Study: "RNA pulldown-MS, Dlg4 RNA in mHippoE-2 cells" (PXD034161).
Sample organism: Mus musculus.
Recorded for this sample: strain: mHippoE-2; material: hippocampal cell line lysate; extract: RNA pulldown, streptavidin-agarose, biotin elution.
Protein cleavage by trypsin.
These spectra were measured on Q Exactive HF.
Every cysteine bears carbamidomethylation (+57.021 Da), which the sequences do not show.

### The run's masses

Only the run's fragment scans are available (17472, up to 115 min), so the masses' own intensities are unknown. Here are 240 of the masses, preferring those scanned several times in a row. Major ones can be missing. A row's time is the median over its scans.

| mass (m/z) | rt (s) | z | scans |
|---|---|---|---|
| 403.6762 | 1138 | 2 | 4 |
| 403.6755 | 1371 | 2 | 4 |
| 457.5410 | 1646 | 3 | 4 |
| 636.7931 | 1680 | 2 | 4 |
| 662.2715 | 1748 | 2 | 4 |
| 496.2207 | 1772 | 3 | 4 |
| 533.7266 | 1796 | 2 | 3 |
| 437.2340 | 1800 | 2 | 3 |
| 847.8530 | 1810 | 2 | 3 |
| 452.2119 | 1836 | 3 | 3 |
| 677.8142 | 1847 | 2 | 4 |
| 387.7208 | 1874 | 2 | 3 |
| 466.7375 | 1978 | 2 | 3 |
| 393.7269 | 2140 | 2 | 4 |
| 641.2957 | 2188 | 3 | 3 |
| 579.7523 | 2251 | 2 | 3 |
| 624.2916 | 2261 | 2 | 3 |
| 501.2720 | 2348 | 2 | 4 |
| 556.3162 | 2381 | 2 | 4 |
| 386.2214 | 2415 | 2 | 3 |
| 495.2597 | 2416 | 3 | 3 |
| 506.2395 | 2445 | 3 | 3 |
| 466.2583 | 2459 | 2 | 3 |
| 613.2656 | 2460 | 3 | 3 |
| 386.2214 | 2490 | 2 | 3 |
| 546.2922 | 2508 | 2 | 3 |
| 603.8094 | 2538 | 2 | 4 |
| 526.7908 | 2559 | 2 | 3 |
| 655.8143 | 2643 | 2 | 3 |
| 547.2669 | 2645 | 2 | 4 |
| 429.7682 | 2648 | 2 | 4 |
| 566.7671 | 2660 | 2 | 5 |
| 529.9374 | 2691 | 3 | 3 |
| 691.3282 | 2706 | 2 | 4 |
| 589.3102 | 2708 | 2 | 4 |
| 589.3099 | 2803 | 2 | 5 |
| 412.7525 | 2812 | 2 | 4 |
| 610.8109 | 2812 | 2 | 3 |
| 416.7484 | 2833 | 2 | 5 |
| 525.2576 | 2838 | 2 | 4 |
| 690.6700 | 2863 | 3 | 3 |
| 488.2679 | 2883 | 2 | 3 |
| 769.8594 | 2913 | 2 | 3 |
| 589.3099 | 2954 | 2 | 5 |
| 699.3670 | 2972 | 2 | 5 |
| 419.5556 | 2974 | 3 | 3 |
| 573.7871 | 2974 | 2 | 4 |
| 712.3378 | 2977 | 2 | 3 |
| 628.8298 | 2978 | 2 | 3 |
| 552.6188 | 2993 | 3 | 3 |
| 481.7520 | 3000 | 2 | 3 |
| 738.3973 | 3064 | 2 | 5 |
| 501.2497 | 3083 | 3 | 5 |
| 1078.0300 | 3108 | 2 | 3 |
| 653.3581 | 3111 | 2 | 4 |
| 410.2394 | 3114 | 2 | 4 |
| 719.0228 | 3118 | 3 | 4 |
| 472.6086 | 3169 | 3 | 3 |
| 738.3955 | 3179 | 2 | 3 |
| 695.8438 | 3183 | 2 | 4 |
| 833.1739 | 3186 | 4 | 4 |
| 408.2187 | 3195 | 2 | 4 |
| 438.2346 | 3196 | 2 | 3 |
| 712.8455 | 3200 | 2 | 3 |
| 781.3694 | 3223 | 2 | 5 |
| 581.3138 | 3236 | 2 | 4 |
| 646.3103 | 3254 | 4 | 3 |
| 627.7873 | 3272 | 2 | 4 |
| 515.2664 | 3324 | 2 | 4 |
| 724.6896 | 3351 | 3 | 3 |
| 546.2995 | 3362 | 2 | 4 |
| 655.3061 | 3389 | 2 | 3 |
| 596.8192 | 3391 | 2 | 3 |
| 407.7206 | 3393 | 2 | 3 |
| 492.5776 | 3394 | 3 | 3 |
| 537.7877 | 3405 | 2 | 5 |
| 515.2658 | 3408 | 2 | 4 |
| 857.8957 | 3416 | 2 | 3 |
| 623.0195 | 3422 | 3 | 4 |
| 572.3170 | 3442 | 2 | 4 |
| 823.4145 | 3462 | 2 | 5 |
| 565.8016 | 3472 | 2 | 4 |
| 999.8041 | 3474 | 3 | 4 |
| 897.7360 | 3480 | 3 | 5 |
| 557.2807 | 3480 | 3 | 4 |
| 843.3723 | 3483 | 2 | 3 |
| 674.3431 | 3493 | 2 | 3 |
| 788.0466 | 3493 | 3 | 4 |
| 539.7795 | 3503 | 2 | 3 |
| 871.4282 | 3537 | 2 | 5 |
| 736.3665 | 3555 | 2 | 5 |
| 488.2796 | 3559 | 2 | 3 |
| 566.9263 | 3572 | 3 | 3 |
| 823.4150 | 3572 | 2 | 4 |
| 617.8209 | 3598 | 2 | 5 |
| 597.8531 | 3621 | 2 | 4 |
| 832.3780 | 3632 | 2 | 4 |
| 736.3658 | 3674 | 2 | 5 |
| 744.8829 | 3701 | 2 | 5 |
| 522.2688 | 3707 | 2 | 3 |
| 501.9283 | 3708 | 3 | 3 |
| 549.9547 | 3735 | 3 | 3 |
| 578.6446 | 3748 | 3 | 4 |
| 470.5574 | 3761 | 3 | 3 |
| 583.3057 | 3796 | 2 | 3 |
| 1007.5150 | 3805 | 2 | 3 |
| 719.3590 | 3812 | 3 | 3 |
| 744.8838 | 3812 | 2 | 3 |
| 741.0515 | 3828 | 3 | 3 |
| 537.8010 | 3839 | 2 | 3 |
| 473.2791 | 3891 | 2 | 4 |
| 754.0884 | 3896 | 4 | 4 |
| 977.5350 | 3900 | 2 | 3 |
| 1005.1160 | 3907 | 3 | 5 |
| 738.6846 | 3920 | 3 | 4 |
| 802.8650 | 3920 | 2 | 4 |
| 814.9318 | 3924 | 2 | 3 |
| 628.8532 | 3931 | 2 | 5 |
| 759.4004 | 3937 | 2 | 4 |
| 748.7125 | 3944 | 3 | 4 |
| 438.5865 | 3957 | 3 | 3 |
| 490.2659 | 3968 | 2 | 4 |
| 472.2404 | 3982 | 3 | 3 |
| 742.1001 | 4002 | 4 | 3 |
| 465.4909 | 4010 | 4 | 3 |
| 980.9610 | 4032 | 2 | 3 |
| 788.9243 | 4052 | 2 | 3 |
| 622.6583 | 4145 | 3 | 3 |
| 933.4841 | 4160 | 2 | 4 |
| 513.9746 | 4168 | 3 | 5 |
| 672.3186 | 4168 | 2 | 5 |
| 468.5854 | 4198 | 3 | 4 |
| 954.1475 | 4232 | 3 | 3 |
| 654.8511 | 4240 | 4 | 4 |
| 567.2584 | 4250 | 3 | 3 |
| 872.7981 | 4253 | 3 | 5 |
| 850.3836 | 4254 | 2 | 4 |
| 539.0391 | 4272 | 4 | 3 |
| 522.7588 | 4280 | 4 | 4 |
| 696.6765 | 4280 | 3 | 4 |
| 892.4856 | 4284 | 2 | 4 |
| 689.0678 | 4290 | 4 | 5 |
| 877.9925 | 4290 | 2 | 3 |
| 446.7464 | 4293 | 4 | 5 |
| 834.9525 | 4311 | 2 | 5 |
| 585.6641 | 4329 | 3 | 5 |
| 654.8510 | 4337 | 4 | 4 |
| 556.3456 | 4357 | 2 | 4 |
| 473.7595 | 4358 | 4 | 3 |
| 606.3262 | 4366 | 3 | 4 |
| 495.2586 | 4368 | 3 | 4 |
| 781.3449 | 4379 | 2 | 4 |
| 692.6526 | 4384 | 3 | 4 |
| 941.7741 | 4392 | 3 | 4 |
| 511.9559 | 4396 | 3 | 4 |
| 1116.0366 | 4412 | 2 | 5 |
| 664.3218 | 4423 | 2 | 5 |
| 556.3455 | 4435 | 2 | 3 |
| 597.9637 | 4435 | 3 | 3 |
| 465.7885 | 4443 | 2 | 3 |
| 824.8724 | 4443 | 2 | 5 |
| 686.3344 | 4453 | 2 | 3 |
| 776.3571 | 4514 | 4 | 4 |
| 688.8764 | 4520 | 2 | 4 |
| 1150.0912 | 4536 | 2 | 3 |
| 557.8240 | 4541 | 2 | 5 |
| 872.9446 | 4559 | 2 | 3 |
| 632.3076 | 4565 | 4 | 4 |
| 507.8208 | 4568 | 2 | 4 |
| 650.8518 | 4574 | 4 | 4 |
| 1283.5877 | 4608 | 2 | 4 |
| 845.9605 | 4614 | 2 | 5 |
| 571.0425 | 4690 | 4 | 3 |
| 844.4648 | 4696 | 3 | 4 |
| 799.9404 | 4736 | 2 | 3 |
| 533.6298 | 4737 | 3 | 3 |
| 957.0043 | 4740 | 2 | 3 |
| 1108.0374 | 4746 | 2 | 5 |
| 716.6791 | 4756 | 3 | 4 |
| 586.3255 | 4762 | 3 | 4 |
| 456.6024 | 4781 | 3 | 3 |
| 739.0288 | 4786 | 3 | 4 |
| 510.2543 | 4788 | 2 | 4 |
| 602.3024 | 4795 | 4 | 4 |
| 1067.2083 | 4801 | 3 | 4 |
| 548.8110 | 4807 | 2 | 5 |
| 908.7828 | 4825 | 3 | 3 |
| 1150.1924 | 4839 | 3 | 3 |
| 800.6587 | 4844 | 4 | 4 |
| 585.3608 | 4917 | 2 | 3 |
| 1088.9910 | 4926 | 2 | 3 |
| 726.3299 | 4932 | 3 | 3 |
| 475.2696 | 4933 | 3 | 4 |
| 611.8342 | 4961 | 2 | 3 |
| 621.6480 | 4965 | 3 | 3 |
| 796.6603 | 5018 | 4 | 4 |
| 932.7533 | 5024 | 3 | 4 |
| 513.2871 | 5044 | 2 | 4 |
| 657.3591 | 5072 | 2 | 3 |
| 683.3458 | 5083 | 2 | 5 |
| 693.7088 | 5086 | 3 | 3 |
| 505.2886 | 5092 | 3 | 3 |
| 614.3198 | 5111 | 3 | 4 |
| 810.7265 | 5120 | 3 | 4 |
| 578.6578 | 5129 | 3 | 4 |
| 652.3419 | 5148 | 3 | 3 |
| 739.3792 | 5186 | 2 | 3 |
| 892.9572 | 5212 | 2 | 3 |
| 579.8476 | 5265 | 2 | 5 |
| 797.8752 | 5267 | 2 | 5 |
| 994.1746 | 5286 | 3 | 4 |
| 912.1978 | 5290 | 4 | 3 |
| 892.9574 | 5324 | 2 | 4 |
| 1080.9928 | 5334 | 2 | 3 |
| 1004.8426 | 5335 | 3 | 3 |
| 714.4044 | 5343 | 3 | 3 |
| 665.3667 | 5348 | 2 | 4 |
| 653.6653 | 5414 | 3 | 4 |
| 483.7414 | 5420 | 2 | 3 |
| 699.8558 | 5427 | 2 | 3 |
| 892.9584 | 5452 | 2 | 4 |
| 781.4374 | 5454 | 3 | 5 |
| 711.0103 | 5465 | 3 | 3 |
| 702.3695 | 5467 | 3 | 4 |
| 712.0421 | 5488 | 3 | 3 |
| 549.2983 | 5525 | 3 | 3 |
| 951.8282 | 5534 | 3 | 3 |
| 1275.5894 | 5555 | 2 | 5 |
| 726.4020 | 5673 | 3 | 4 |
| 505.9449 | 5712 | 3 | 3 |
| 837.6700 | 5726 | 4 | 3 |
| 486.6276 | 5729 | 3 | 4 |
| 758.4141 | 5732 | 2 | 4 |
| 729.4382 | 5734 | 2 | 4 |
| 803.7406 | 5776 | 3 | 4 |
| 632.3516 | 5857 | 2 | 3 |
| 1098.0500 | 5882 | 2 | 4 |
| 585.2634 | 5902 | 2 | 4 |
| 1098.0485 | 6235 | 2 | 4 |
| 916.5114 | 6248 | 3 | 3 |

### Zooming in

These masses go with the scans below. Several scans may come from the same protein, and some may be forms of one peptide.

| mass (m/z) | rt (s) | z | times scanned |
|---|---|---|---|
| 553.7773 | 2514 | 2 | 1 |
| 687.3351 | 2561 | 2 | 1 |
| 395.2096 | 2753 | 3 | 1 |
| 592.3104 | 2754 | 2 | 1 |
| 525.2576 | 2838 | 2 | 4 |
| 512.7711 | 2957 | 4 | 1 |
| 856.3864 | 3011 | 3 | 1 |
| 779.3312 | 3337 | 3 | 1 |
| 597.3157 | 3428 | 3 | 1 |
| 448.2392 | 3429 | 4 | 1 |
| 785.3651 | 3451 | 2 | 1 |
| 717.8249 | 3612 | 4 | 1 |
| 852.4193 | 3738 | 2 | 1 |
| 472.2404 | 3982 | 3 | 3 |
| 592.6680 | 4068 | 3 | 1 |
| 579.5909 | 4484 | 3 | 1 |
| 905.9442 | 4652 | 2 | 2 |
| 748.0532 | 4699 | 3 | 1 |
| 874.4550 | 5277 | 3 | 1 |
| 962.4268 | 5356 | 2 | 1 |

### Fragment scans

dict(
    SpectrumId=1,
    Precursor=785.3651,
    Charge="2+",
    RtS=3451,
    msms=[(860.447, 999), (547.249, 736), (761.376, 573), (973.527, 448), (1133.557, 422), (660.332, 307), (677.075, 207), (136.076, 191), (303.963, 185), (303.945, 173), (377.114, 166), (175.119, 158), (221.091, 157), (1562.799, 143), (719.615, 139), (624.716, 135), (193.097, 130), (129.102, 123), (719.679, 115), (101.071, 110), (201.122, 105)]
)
Assigned peaks:
860.447 y(8)
547.249 y(5)
761.376 y(7)
973.527 y(9)
1133.557 y(10)
660.332 y(6)
136.076 imm. Y
377.114 internal-SEC
175.119 y(1)
221.091 b(2)
193.097 a(2)
201.122 internal-VT
Assignment: GYSECIVTIGGEER 99%
Protein: Gigaxonin (Gan, Q8CA72)

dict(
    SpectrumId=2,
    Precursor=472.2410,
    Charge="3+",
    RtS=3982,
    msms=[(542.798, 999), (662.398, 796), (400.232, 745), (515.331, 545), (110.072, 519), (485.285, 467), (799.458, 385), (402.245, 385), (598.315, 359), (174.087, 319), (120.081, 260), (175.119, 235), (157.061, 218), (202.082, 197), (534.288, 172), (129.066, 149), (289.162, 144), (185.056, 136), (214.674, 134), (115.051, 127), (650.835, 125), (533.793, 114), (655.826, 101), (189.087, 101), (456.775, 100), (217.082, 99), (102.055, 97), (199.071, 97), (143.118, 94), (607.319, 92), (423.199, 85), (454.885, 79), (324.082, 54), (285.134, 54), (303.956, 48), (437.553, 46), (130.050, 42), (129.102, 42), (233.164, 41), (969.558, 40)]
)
Assigned peaks: no ion series assigned
Assignment: no confident match

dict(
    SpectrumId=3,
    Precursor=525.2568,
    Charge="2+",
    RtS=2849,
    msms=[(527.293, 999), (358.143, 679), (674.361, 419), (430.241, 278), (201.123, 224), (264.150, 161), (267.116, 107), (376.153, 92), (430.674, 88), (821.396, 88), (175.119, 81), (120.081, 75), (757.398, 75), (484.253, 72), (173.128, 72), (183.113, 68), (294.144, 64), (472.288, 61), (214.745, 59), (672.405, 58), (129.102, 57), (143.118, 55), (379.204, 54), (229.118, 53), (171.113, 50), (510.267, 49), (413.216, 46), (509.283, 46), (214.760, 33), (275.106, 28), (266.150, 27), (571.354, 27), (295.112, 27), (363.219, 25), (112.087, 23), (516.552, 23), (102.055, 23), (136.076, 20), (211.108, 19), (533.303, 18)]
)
Assigned peaks:
527.293 y(5)
358.143 b(3)-H2O
674.361 y(6)
430.241 y(4)
201.123 a(2)
264.150 y(5)(2+)
267.116 internal-M[Oxidation]F-CO
376.153 b(3)
821.396 y(7)
175.119 y(1)
120.081 imm. F
757.398 y(7)-CH4SO
229.118 b(2)
510.267 y(5)-NH3
413.216 y(4)-NH3
509.283 y(5)-H2O
295.112 internal-M[Oxidation]F
112.087 imm. R-NH3
102.055 a(1)
211.108 b(2)-H2O
Assignment: EVM[Oxidation]FPPGTR 99%
Protein: RNA-binding protein Musashi homolog 2 (Msi2, Q920Q6)

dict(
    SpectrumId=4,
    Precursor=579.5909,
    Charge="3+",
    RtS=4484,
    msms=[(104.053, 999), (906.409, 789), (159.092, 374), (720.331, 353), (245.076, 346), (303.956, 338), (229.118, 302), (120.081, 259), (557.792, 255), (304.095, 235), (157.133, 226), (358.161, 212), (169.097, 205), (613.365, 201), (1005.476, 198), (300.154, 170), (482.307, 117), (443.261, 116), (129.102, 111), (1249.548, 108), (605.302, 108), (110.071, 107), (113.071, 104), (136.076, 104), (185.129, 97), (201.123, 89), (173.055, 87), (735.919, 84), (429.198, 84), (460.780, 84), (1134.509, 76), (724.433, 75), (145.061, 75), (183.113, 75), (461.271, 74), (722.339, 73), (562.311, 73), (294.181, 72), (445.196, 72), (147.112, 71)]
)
Assigned peaks:
104.053 imm. M
906.409 y(7)
159.092 imm. W
720.331 y(6)
245.076 internal-DE
229.118 internal-LD
120.081 imm. F
304.095 b(3)
157.133 internal-AL-CO
358.161 internal-LDE
1005.476 y(8)
300.154 internal-ALD
129.102 y(1)-H2O
1249.548 y(10)
605.302 y(5)
110.071 imm. H
185.129 internal-AL
201.123 internal-LD-CO
173.055 b(2)
429.198 internal-ALDE
1134.509 y(9)
145.061 a(2)
294.181 y(2)
445.196 y(7)-NH3(2+)
147.112 y(1)
Assignment: DGMALDEVWDSSHFK 99%
Protein: Obscurin-like protein 1 (Obsl1, D3YYU8)

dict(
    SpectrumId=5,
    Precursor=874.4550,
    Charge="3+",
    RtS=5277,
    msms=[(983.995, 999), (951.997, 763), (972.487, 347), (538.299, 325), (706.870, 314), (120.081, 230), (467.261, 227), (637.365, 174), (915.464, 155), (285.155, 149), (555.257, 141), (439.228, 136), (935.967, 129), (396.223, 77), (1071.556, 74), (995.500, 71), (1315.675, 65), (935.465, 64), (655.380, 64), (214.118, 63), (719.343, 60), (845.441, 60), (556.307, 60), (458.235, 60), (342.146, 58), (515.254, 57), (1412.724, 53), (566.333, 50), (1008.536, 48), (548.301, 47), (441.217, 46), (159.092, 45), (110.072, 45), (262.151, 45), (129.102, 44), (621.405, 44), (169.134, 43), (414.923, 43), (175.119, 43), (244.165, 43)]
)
Assigned peaks:
983.995 y(20)(2+)
951.997 y(20)-CH4SO(2+)
972.487 y(10)
538.299 b(7)-H2O
706.870 y(14)(2+)
120.081 imm. F
637.365 b(8)-H2O
915.464 y(9)
285.155 b(4)
555.257 internal-PPM[Oxidation]VGG
439.228 b(6)-H2O
935.967 y(19)(2+) M+1
1071.556 y(11)
1315.675 y(13)
935.465 y(19)(2+)
655.380 b(8)
214.118 b(3)
719.343 y(7)
556.307 b(7)
458.235 y(4)
342.146 internal-PPM[Oxidation]
515.254 y(5)
1412.724 y(14)
441.217 internal-VPPM[Oxidation]
175.119 y(1)
Assignment: AAAAATVVPPM[Oxidation]VGGPPFVGPVGFGPADR 99%
Protein: RNA-binding protein 42 (Rbm42, Q91V81)

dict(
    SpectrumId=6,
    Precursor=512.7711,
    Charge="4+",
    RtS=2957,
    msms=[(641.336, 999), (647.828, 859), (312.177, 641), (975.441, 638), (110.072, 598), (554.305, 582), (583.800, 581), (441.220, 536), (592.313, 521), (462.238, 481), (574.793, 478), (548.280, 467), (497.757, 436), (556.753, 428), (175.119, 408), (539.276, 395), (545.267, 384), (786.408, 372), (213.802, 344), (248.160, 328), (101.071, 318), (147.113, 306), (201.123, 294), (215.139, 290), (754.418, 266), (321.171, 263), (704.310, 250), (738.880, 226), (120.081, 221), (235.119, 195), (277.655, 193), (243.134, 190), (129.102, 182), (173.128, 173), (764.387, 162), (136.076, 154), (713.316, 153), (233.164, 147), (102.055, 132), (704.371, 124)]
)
Assigned peaks:
641.336 y(5)
647.828 b(12)(2+)
312.177 y(2)
110.072 imm. H
554.305 y(4)
583.800 b(11)(2+)
441.220 y(3)
462.238 b(8)(2+)
574.793 b(11)-H2O(2+)
548.280 b(10)(2+)
497.757 b(9)(2+)
175.119 y(1)
539.276 b(10)-H2O(2+)
545.267 b(5)
786.408 b(7)
101.071 imm. Q
201.123 internal-LS
215.139 internal-LE-CO
754.418 y(6)
321.171 y(5)(2+)
738.880 b(14)-H2O(2+)
120.081 b(2)-NH3(2+)
277.655 y(4)(2+)
243.134 internal-LE
173.128 internal-LS-CO
102.055 imm. E
704.371 b(13)(2+)
Assignment: RVSSDLQHATAQLSLEHR 99%
Protein: ETS domain-containing transcription factor ERF (Erf, P70459)

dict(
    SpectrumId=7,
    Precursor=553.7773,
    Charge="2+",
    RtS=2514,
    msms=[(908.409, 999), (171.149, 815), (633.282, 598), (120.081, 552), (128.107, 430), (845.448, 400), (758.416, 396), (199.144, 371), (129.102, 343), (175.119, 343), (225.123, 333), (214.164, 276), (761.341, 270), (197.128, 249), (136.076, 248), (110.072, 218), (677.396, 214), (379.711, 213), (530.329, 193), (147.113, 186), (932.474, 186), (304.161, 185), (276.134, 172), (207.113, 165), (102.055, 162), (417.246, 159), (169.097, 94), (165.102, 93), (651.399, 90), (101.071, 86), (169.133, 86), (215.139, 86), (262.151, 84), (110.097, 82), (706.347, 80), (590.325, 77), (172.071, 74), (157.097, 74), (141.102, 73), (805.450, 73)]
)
Assigned peaks:
908.409 y(7)
171.149 a(2)
633.282 y(5)
120.081 imm. F
199.144 b(2)
175.119 y(1)
761.341 y(6)
304.161 y(2)
276.134 internal-FQ
102.055 imm. E
101.071 imm. Q
Assignment: VVFQAEEER 99%
Protein: Unconventional myosin-Va (Myo5a, Q99104)

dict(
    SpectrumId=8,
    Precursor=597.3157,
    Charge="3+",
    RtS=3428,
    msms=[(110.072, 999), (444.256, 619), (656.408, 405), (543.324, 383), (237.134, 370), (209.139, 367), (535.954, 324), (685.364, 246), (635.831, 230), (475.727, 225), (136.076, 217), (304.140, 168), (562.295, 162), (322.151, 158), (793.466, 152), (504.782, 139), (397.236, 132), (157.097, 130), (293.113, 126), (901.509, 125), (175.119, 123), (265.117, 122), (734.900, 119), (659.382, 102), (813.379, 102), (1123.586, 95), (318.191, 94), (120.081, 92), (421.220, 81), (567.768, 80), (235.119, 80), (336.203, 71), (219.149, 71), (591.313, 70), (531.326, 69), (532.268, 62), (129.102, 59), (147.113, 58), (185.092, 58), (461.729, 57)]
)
Assigned peaks:
110.072 imm. H
444.256 y(4)
656.408 y(6)
543.324 y(5)
237.134 internal-HV
209.139 internal-HV-CO
535.954 y(15)(3+)
685.364 y(13)(2+)
635.831 y(12)(2+)
304.140 b(3)-H2O
562.295 y(11)(2+)
322.151 b(3)
793.466 y(7)
504.782 y(10)(2+)
397.236 y(7)(2+)
157.097 a(2)
175.119 y(1)
734.900 y(14)(2+)
1123.586 y(11)
120.081 imm. F
421.220 b(4)
567.768 b(11)(2+)
235.119 internal-PH
336.203 internal-HVV
591.313 parent-H2O(3+)
185.092 b(2)
Assignment: SPHVVFN[Deamidated]GSAHLVPTAR 99%
Protein: Obscurin-like protein 1 (Obsl1, D3YYU8)

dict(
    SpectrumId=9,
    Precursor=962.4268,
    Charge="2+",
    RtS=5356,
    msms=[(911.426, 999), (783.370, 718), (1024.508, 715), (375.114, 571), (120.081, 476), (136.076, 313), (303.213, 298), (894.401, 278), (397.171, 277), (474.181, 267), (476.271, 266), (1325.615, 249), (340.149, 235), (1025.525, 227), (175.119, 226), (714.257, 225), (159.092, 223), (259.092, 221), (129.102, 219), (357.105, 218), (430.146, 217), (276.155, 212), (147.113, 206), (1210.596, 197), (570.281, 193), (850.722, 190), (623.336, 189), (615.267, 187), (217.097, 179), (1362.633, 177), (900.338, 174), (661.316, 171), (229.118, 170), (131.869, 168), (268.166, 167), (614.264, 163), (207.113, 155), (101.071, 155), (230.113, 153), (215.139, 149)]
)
Assigned peaks:
911.426 y(7)
783.370 y(6)
1024.508 y(8)
375.114 internal-GSDD
120.081 imm. F
894.401 y(7)-NH3
397.171 b(4)
476.271 y(4)
1325.615 y(10)
340.149 b(3)
714.257 b(7)
159.092 imm. W
129.102 y(1)-H2O
276.155 y(2)
147.113 y(1)
1210.596 y(9)
623.336 y(5)
900.338 b(8)
229.118 internal-EV
101.071 imm. Q
Assignment: [Gln->pyro-Glu]-QEVGSDDWIQCFSIEK 99%
Protein: Obscurin-like protein 1 (Obsl1, D3YYU8)

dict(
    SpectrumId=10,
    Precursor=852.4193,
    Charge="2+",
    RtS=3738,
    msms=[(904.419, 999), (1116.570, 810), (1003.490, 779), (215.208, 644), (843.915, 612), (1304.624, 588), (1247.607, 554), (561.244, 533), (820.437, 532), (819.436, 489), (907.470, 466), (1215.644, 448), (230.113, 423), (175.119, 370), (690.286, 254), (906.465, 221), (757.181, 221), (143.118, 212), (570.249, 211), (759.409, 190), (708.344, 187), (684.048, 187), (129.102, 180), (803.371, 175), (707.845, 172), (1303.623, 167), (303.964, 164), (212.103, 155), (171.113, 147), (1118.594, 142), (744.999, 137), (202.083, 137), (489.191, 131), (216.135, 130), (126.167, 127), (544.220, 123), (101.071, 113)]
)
Assigned peaks:
904.419 y(7)
1116.570 y(9)
1003.490 y(8)
843.915 parent-NH3(2+)
561.244 y(4)
1215.644 y(10)
175.119 y(1)
690.286 y(5)
570.249 b(6)-H2O
803.371 y(6)
202.083 b(2)
489.191 b(5)
544.220 y(4)-NH3
Assignment: SNTGEVIVTLEPCER 99%
Protein: Kinesin-like protein KIF1B (Kif1b, Q60575)

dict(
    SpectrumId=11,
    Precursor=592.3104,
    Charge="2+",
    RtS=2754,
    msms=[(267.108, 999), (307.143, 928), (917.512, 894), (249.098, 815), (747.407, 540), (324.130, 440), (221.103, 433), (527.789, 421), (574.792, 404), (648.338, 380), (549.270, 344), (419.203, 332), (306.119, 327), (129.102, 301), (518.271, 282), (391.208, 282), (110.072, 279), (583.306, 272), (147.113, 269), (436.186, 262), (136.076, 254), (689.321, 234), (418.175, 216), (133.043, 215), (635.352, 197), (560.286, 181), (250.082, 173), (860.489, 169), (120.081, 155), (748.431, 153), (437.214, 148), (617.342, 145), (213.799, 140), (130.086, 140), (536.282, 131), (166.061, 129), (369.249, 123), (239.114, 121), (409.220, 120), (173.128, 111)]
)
Assigned peaks:
267.108 b(2)
307.143 y(2)
917.512 y(8)
249.098 b(2)-H2O
747.407 y(6)
324.130 b(3)
527.789 y(9)(2+)
648.338 y(5)
549.270 y(4)
419.203 b(4)-H2O
306.119 b(3)-H2O
129.102 y(1)-H2O
518.271 b(5)-H2O
110.072 imm. H
583.306 parent-H2O(2+)
147.113 y(1)
436.186 y(3)
418.175 y(3)-H2O
133.043 imm. C(cam)
635.352 b(6)
860.489 y(7)
748.431 b(7)
437.214 b(4)
617.342 b(6)-H2O
130.086 y(1)-NH3
536.282 b(5)
369.249 internal-GIVV
239.114 a(2)
409.220 a(4)
Assignment: EHGIVVLECK 99%
Protein: Obscurin-like protein 1 (Obsl1, D3YYU8)

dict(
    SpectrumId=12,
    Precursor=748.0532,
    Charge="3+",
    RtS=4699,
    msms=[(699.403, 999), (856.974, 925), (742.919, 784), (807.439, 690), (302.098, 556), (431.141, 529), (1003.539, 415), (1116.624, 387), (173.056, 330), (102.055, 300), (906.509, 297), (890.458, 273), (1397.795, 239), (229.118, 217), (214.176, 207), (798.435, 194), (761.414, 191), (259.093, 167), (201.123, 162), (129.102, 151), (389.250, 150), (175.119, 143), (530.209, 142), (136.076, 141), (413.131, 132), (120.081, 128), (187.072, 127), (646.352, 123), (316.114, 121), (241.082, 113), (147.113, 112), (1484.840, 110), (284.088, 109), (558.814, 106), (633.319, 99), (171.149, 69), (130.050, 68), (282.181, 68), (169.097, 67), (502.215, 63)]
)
Assigned peaks:
699.403 y(12)(2+)
856.974 y(15)(2+)
742.919 y(13)(2+)
807.439 y(14)(2+)
302.098 b(3)
431.141 b(4)
1003.539 y(8)
1116.624 y(9)
173.056 b(2)
102.055 imm. E
906.509 y(16)(2+)
890.458 y(7)
1397.795 y(12)
229.118 internal-EV
798.435 y(14)-H2O(2+)
761.414 y(6)
259.093 internal-EE
201.123 internal-EV-CO
389.250 y(3)
175.119 y(1)
530.209 b(5)
413.131 b(4)-H2O
187.072 internal-GE
316.114 internal-GEE
241.082 internal-EE-H2O
1484.840 y(13)
284.088 b(3)-H2O
558.814 y(9)(2+)
633.319 y(5)
282.181 internal-PAL
169.097 internal-PA
502.215 a(5)
Assignment: DGEEVVESPALLLEKEDTIR 99%
Protein: Obscurin-like protein 1 (Obsl1, D3YYU8)

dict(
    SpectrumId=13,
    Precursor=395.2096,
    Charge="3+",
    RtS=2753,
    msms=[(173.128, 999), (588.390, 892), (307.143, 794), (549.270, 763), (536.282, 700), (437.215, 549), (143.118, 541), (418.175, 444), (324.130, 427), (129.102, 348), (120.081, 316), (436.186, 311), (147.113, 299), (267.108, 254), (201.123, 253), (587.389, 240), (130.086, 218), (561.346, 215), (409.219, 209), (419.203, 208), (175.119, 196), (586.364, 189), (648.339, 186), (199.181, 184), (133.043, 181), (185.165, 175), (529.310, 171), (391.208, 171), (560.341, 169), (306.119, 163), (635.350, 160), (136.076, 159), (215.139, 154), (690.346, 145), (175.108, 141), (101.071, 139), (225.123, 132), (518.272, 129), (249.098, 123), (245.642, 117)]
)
The same neutral mass as scan 11, at another charge and at about the same time. Shared peaks include scan 11's b(4), b(5), b(6), y(1), y(2), y(3), y(4) and y(5).
Assigned peaks:
307.143 y(2)
549.270 y(4)
536.282 b(5)
437.215 b(4)
418.175 y(3)-H2O
324.130 b(3)
129.102 y(1)-H2O
436.186 y(3)
147.113 y(1)
267.108 b(2)
130.086 y(1)-NH3
409.219 a(4)
419.203 b(4)-H2O
648.339 y(5)
133.043 imm. C(cam)
306.119 b(3)-H2O
635.350 b(6)
518.272 b(5)-H2O
249.098 b(2)-H2O
Assignment: EHGIVVLECK 99%
Protein: Obscurin-like protein 1 (Obsl1, D3YYU8)

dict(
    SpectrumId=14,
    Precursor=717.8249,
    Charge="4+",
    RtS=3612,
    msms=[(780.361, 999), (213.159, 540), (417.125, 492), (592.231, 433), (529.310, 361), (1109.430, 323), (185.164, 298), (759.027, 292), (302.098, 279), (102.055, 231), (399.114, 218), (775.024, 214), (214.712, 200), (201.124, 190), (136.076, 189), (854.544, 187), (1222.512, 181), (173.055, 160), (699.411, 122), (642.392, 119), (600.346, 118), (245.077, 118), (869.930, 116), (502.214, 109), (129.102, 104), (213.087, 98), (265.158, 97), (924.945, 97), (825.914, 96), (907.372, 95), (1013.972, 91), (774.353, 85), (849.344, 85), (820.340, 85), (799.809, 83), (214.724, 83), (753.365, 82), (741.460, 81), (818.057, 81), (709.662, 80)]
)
Assigned peaks:
780.361 y(21)(3+)
213.159 internal-LV
417.125 b(4)
529.310 y(5)
185.164 internal-LV-CO
302.098 b(3)
102.055 imm. E
399.114 b(4)-H2O
201.124 internal-VT
854.544 y(8)
173.055 b(2)
642.392 y(6)
245.077 internal-ED
213.087 internal-PD
265.158 y(5)(2+)
924.945 y(17)-NH3(2+)
825.914 y(15)(2+)
741.460 y(7)
818.057 y(22)(3+)
709.662 y(19)(3+)
Assignment: DGEDLPDTCQSSCGHM[Oxidation]HALVLPGVTR 90%
Protein: Obscurin-like protein 1 (Obsl1, D3YYU8)

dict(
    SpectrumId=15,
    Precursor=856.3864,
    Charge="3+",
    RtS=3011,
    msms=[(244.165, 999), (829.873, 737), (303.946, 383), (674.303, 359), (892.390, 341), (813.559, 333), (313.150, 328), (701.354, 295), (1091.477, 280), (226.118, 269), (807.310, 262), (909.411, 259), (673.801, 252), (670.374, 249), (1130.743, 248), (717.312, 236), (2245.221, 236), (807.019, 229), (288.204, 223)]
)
Assigned peaks:
244.165 y(2)
829.873 y(15)(2+)
674.303 y(12)(2+) M+1
892.390 b(9)-NH3
313.150 internal-PQS
701.354 y(6)
1091.477 y(9)
226.118 b(3)
909.411 b(9)
673.801 y(12)(2+)
717.312 y(13)(2+)
Assignment: AGPGTTYNFPQSPSANEM[Oxidation]TNNQPK 90%
Protein: Melanoma-associated antigen D1 (Maged1, Q9QYH6)

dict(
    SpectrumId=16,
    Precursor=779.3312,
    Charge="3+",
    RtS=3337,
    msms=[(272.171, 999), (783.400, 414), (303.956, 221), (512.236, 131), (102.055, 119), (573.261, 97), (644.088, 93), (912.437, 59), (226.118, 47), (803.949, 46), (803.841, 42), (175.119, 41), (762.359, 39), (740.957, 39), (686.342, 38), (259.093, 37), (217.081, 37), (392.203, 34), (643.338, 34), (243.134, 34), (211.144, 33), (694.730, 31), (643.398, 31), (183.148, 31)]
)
Assigned peaks:
272.171 y(2)
783.400 y(7)
512.236 y(9)-H2O(2+)
102.055 imm. E
573.261 y(5)
912.437 y(8)
226.118 b(3)-H2O
175.119 y(1)
686.342 y(6)
259.093 internal-EE
217.081 internal-SE
392.203 y(7)(2+)
243.134 internal-EL
211.144 internal-PL
183.148 internal-PL-CO
Assignment: GSVSDCSDGTSELEEPLGEDPR 90%
Protein: ETS domain-containing transcription factor ERF (Erf, P70459)

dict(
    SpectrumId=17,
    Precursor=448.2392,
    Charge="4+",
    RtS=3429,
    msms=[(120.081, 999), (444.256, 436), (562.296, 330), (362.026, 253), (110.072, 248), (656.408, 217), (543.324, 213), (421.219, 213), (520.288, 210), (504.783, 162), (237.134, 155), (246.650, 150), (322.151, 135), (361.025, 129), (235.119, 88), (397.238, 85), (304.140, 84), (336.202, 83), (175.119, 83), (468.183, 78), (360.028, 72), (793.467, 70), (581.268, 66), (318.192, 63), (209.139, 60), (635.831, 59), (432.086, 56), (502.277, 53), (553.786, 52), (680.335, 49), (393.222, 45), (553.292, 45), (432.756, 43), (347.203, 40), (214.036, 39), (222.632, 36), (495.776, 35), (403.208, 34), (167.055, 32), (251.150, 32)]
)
Same neutral mass as scan 8, at another charge and at about the same time. The peaks in common include scan 8's y(4), y(5), y(6), y(7), y(7)(2+), y(10)(2+), y(11)(2+) and y(12)(2+).
Assigned peaks:
120.081 imm. F
444.256 y(4)
562.296 y(11)(2+)
110.072 imm. H
656.408 y(6)
543.324 y(5)
421.219 b(4)
520.288 b(5)
504.783 y(10)(2+)
237.134 internal-HV
322.151 b(3)
235.119 internal-PH
397.238 y(7)(2+)
304.140 b(3)-H2O
336.202 internal-HVV
175.119 y(1)
793.467 y(7)
209.139 internal-HV-CO
635.831 y(12)(2+)
502.277 b(5)-H2O
553.786 y(11)-NH3(2+)
393.222 a(4)
553.292 y(11)-H2O(2+)
432.756 y(8)(2+)
347.203 y(3)
222.632 y(4)(2+)
495.776 y(10)-H2O(2+)
403.208 b(4)-H2O
251.150 internal-HL
Assignment: SPHVVFN[Deamidated]GSAHLVPTAR 99%
Protein: Obscurin-like protein 1 (Obsl1, D3YYU8)

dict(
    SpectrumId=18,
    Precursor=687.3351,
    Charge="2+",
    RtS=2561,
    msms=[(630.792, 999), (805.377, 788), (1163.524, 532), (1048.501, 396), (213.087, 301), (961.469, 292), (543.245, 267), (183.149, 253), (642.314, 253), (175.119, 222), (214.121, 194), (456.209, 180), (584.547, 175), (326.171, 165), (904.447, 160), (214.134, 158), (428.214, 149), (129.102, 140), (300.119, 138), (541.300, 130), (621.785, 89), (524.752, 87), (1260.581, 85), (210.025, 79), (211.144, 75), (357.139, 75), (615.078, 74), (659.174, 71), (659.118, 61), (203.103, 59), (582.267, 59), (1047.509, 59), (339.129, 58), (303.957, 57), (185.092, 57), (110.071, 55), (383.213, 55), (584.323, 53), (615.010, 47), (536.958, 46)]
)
Assigned peaks:
630.792 y(11)(2+)
805.377 y(6)
1163.524 y(10)
1048.501 y(9)
213.087 internal-PD
961.469 y(8)
543.245 y(4)
183.149 a(2)
642.314 y(5)
175.119 y(1)
456.209 internal-PDSGV
326.171 b(3)
904.447 y(7)
300.119 internal-PDS
621.785 y(11)-H2O(2+)
524.752 y(9)(2+)
1260.581 y(11)
211.144 b(2)
357.139 internal-PDSG
582.267 y(10)(2+)
185.092 internal-PD-CO
110.071 imm. H
383.213 y(3)
Assignment: LPDSGVYVCHAR 99%
Protein: Obscurin-like protein 1 (Obsl1, D3YYU8)

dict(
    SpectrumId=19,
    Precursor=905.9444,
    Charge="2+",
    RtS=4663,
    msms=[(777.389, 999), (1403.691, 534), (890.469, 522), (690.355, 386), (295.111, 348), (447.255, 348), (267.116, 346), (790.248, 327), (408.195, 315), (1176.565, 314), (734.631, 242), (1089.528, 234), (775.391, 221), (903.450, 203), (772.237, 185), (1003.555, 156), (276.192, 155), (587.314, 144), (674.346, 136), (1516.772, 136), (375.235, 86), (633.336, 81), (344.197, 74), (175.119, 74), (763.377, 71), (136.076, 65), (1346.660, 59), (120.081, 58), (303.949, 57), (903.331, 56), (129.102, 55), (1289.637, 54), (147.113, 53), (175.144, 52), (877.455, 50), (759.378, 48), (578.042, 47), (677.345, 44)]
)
Assigned peaks:
1403.691 y(13)
295.111 b(2)
267.116 a(2)
408.195 b(3)
1176.565 y(10)
1089.528 y(9)
775.391 y(7)
903.450 y(8)
587.314 y(5)
674.346 y(6)
1516.772 y(14)
375.235 y(3)
344.197 b(3)-CH4SO
175.119 y(1)
1346.660 y(12)
120.081 imm. F
1289.637 y(11)
Assignment: M[Oxidation]FIGGLSWQTSPDSLR 99%
Protein: RNA-binding protein Musashi homolog 2 (Msi2, Q920Q6)

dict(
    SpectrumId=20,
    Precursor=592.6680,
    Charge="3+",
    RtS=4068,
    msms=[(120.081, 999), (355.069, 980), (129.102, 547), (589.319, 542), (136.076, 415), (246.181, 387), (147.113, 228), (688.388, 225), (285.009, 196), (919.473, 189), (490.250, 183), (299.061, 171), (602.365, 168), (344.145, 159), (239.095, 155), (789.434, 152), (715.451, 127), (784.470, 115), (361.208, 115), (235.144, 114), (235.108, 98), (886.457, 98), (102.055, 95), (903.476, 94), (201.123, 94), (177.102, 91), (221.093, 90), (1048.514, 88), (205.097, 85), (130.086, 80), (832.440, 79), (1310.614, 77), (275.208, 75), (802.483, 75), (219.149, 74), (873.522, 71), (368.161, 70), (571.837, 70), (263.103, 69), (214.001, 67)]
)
Assigned peaks:
120.081 imm. F
129.102 y(1)-H2O
589.319 y(5)
246.181 y(2)
147.113 y(1)
688.388 y(6)
490.250 y(4)
602.365 b(6)
344.145 internal-VED
789.434 y(7)
715.451 b(7)
784.470 b(8)-H2O
361.208 y(3)
886.457 y(8)-NH3
102.055 imm. E
903.476 y(8)
201.123 internal-LS
130.086 y(1)-NH3
802.483 b(8)
873.522 b(9)
Assignment: KIFVGGLSANTVVEDVK 99%
Protein: RNA-binding protein Musashi homolog 2 (Msi2, Q920Q6)

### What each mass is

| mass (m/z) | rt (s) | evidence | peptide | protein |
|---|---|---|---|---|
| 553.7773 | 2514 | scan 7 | VVFQAEEER | Myo5a |
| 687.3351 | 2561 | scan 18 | LPDSGVYVCHAR | Obsl1 |
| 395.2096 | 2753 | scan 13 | EHGIVVLECK | Obsl1 |
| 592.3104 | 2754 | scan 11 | EHGIVVLECK | Obsl1 |
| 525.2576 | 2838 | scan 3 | EVM[Oxidation]FPPGTR | Msi2 |
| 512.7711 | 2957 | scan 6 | RVSSDLQHATAQLSLEHR | Erf |
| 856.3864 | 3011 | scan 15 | AGPGTTYNFPQSPSANEM[Oxidation]TNNQPK | Maged1 |
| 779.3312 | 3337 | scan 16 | GSVSDCSDGTSELEEPLGEDPR | Erf |
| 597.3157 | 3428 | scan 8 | SPHVVFN[Deamidated]GSAHLVPTAR | Obsl1 |
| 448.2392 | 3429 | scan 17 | SPHVVFN[Deamidated]GSAHLVPTAR | Obsl1 |
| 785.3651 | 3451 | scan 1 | GYSECIVTIGGEER | Gan |
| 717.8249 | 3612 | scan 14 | DGEDLPDTCQSSCGHM[Oxidation]HALVLPGVTR | Obsl1 |
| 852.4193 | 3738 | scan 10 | SNTGEVIVTLEPCER | Kif1b |
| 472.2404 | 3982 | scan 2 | unlabelled | - |
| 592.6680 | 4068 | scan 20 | KIFVGGLSANTVVEDVK | Msi2 |
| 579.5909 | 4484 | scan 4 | DGMALDEVWDSSHFK | Obsl1 |
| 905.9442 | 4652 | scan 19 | M[Oxidation]FIGGLSWQTSPDSLR | Msi2 |
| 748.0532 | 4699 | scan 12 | DGEEVVESPALLLEKEDTIR | Obsl1 |
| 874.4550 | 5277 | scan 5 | AAAAATVVPPM[Oxidation]VGGPPFVGPVGFGPADR | Rbm42 |
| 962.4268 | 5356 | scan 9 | [Gln->pyro-Glu]-QEVGSDDWIQCFSIEK | Obsl1 |

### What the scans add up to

- Scans 3, 19 and 20: 3 peptides of RNA-binding protein Musashi homolog 2 (Msi2, Q920Q6). These scans cover residues 23-38, 111-127 and 189-197 of its 346 residues.
- Scans 4, 8, 9, 11, 12, 13, 14, 17 and 18: 7 peptides of Obscurin-like protein 1 (Obsl1, D3YYU8). These scans cover residues 164-178, 201-212, 354-363, 464-489, 556-571, 601-617 and 934-953 of its 1804 residues.
- Scans 6 and 16: 2 peptides of ETS domain-containing transcription factor ERF (Erf, P70459). These scans cover residues 184-205 and 532-549 of its 551 residues.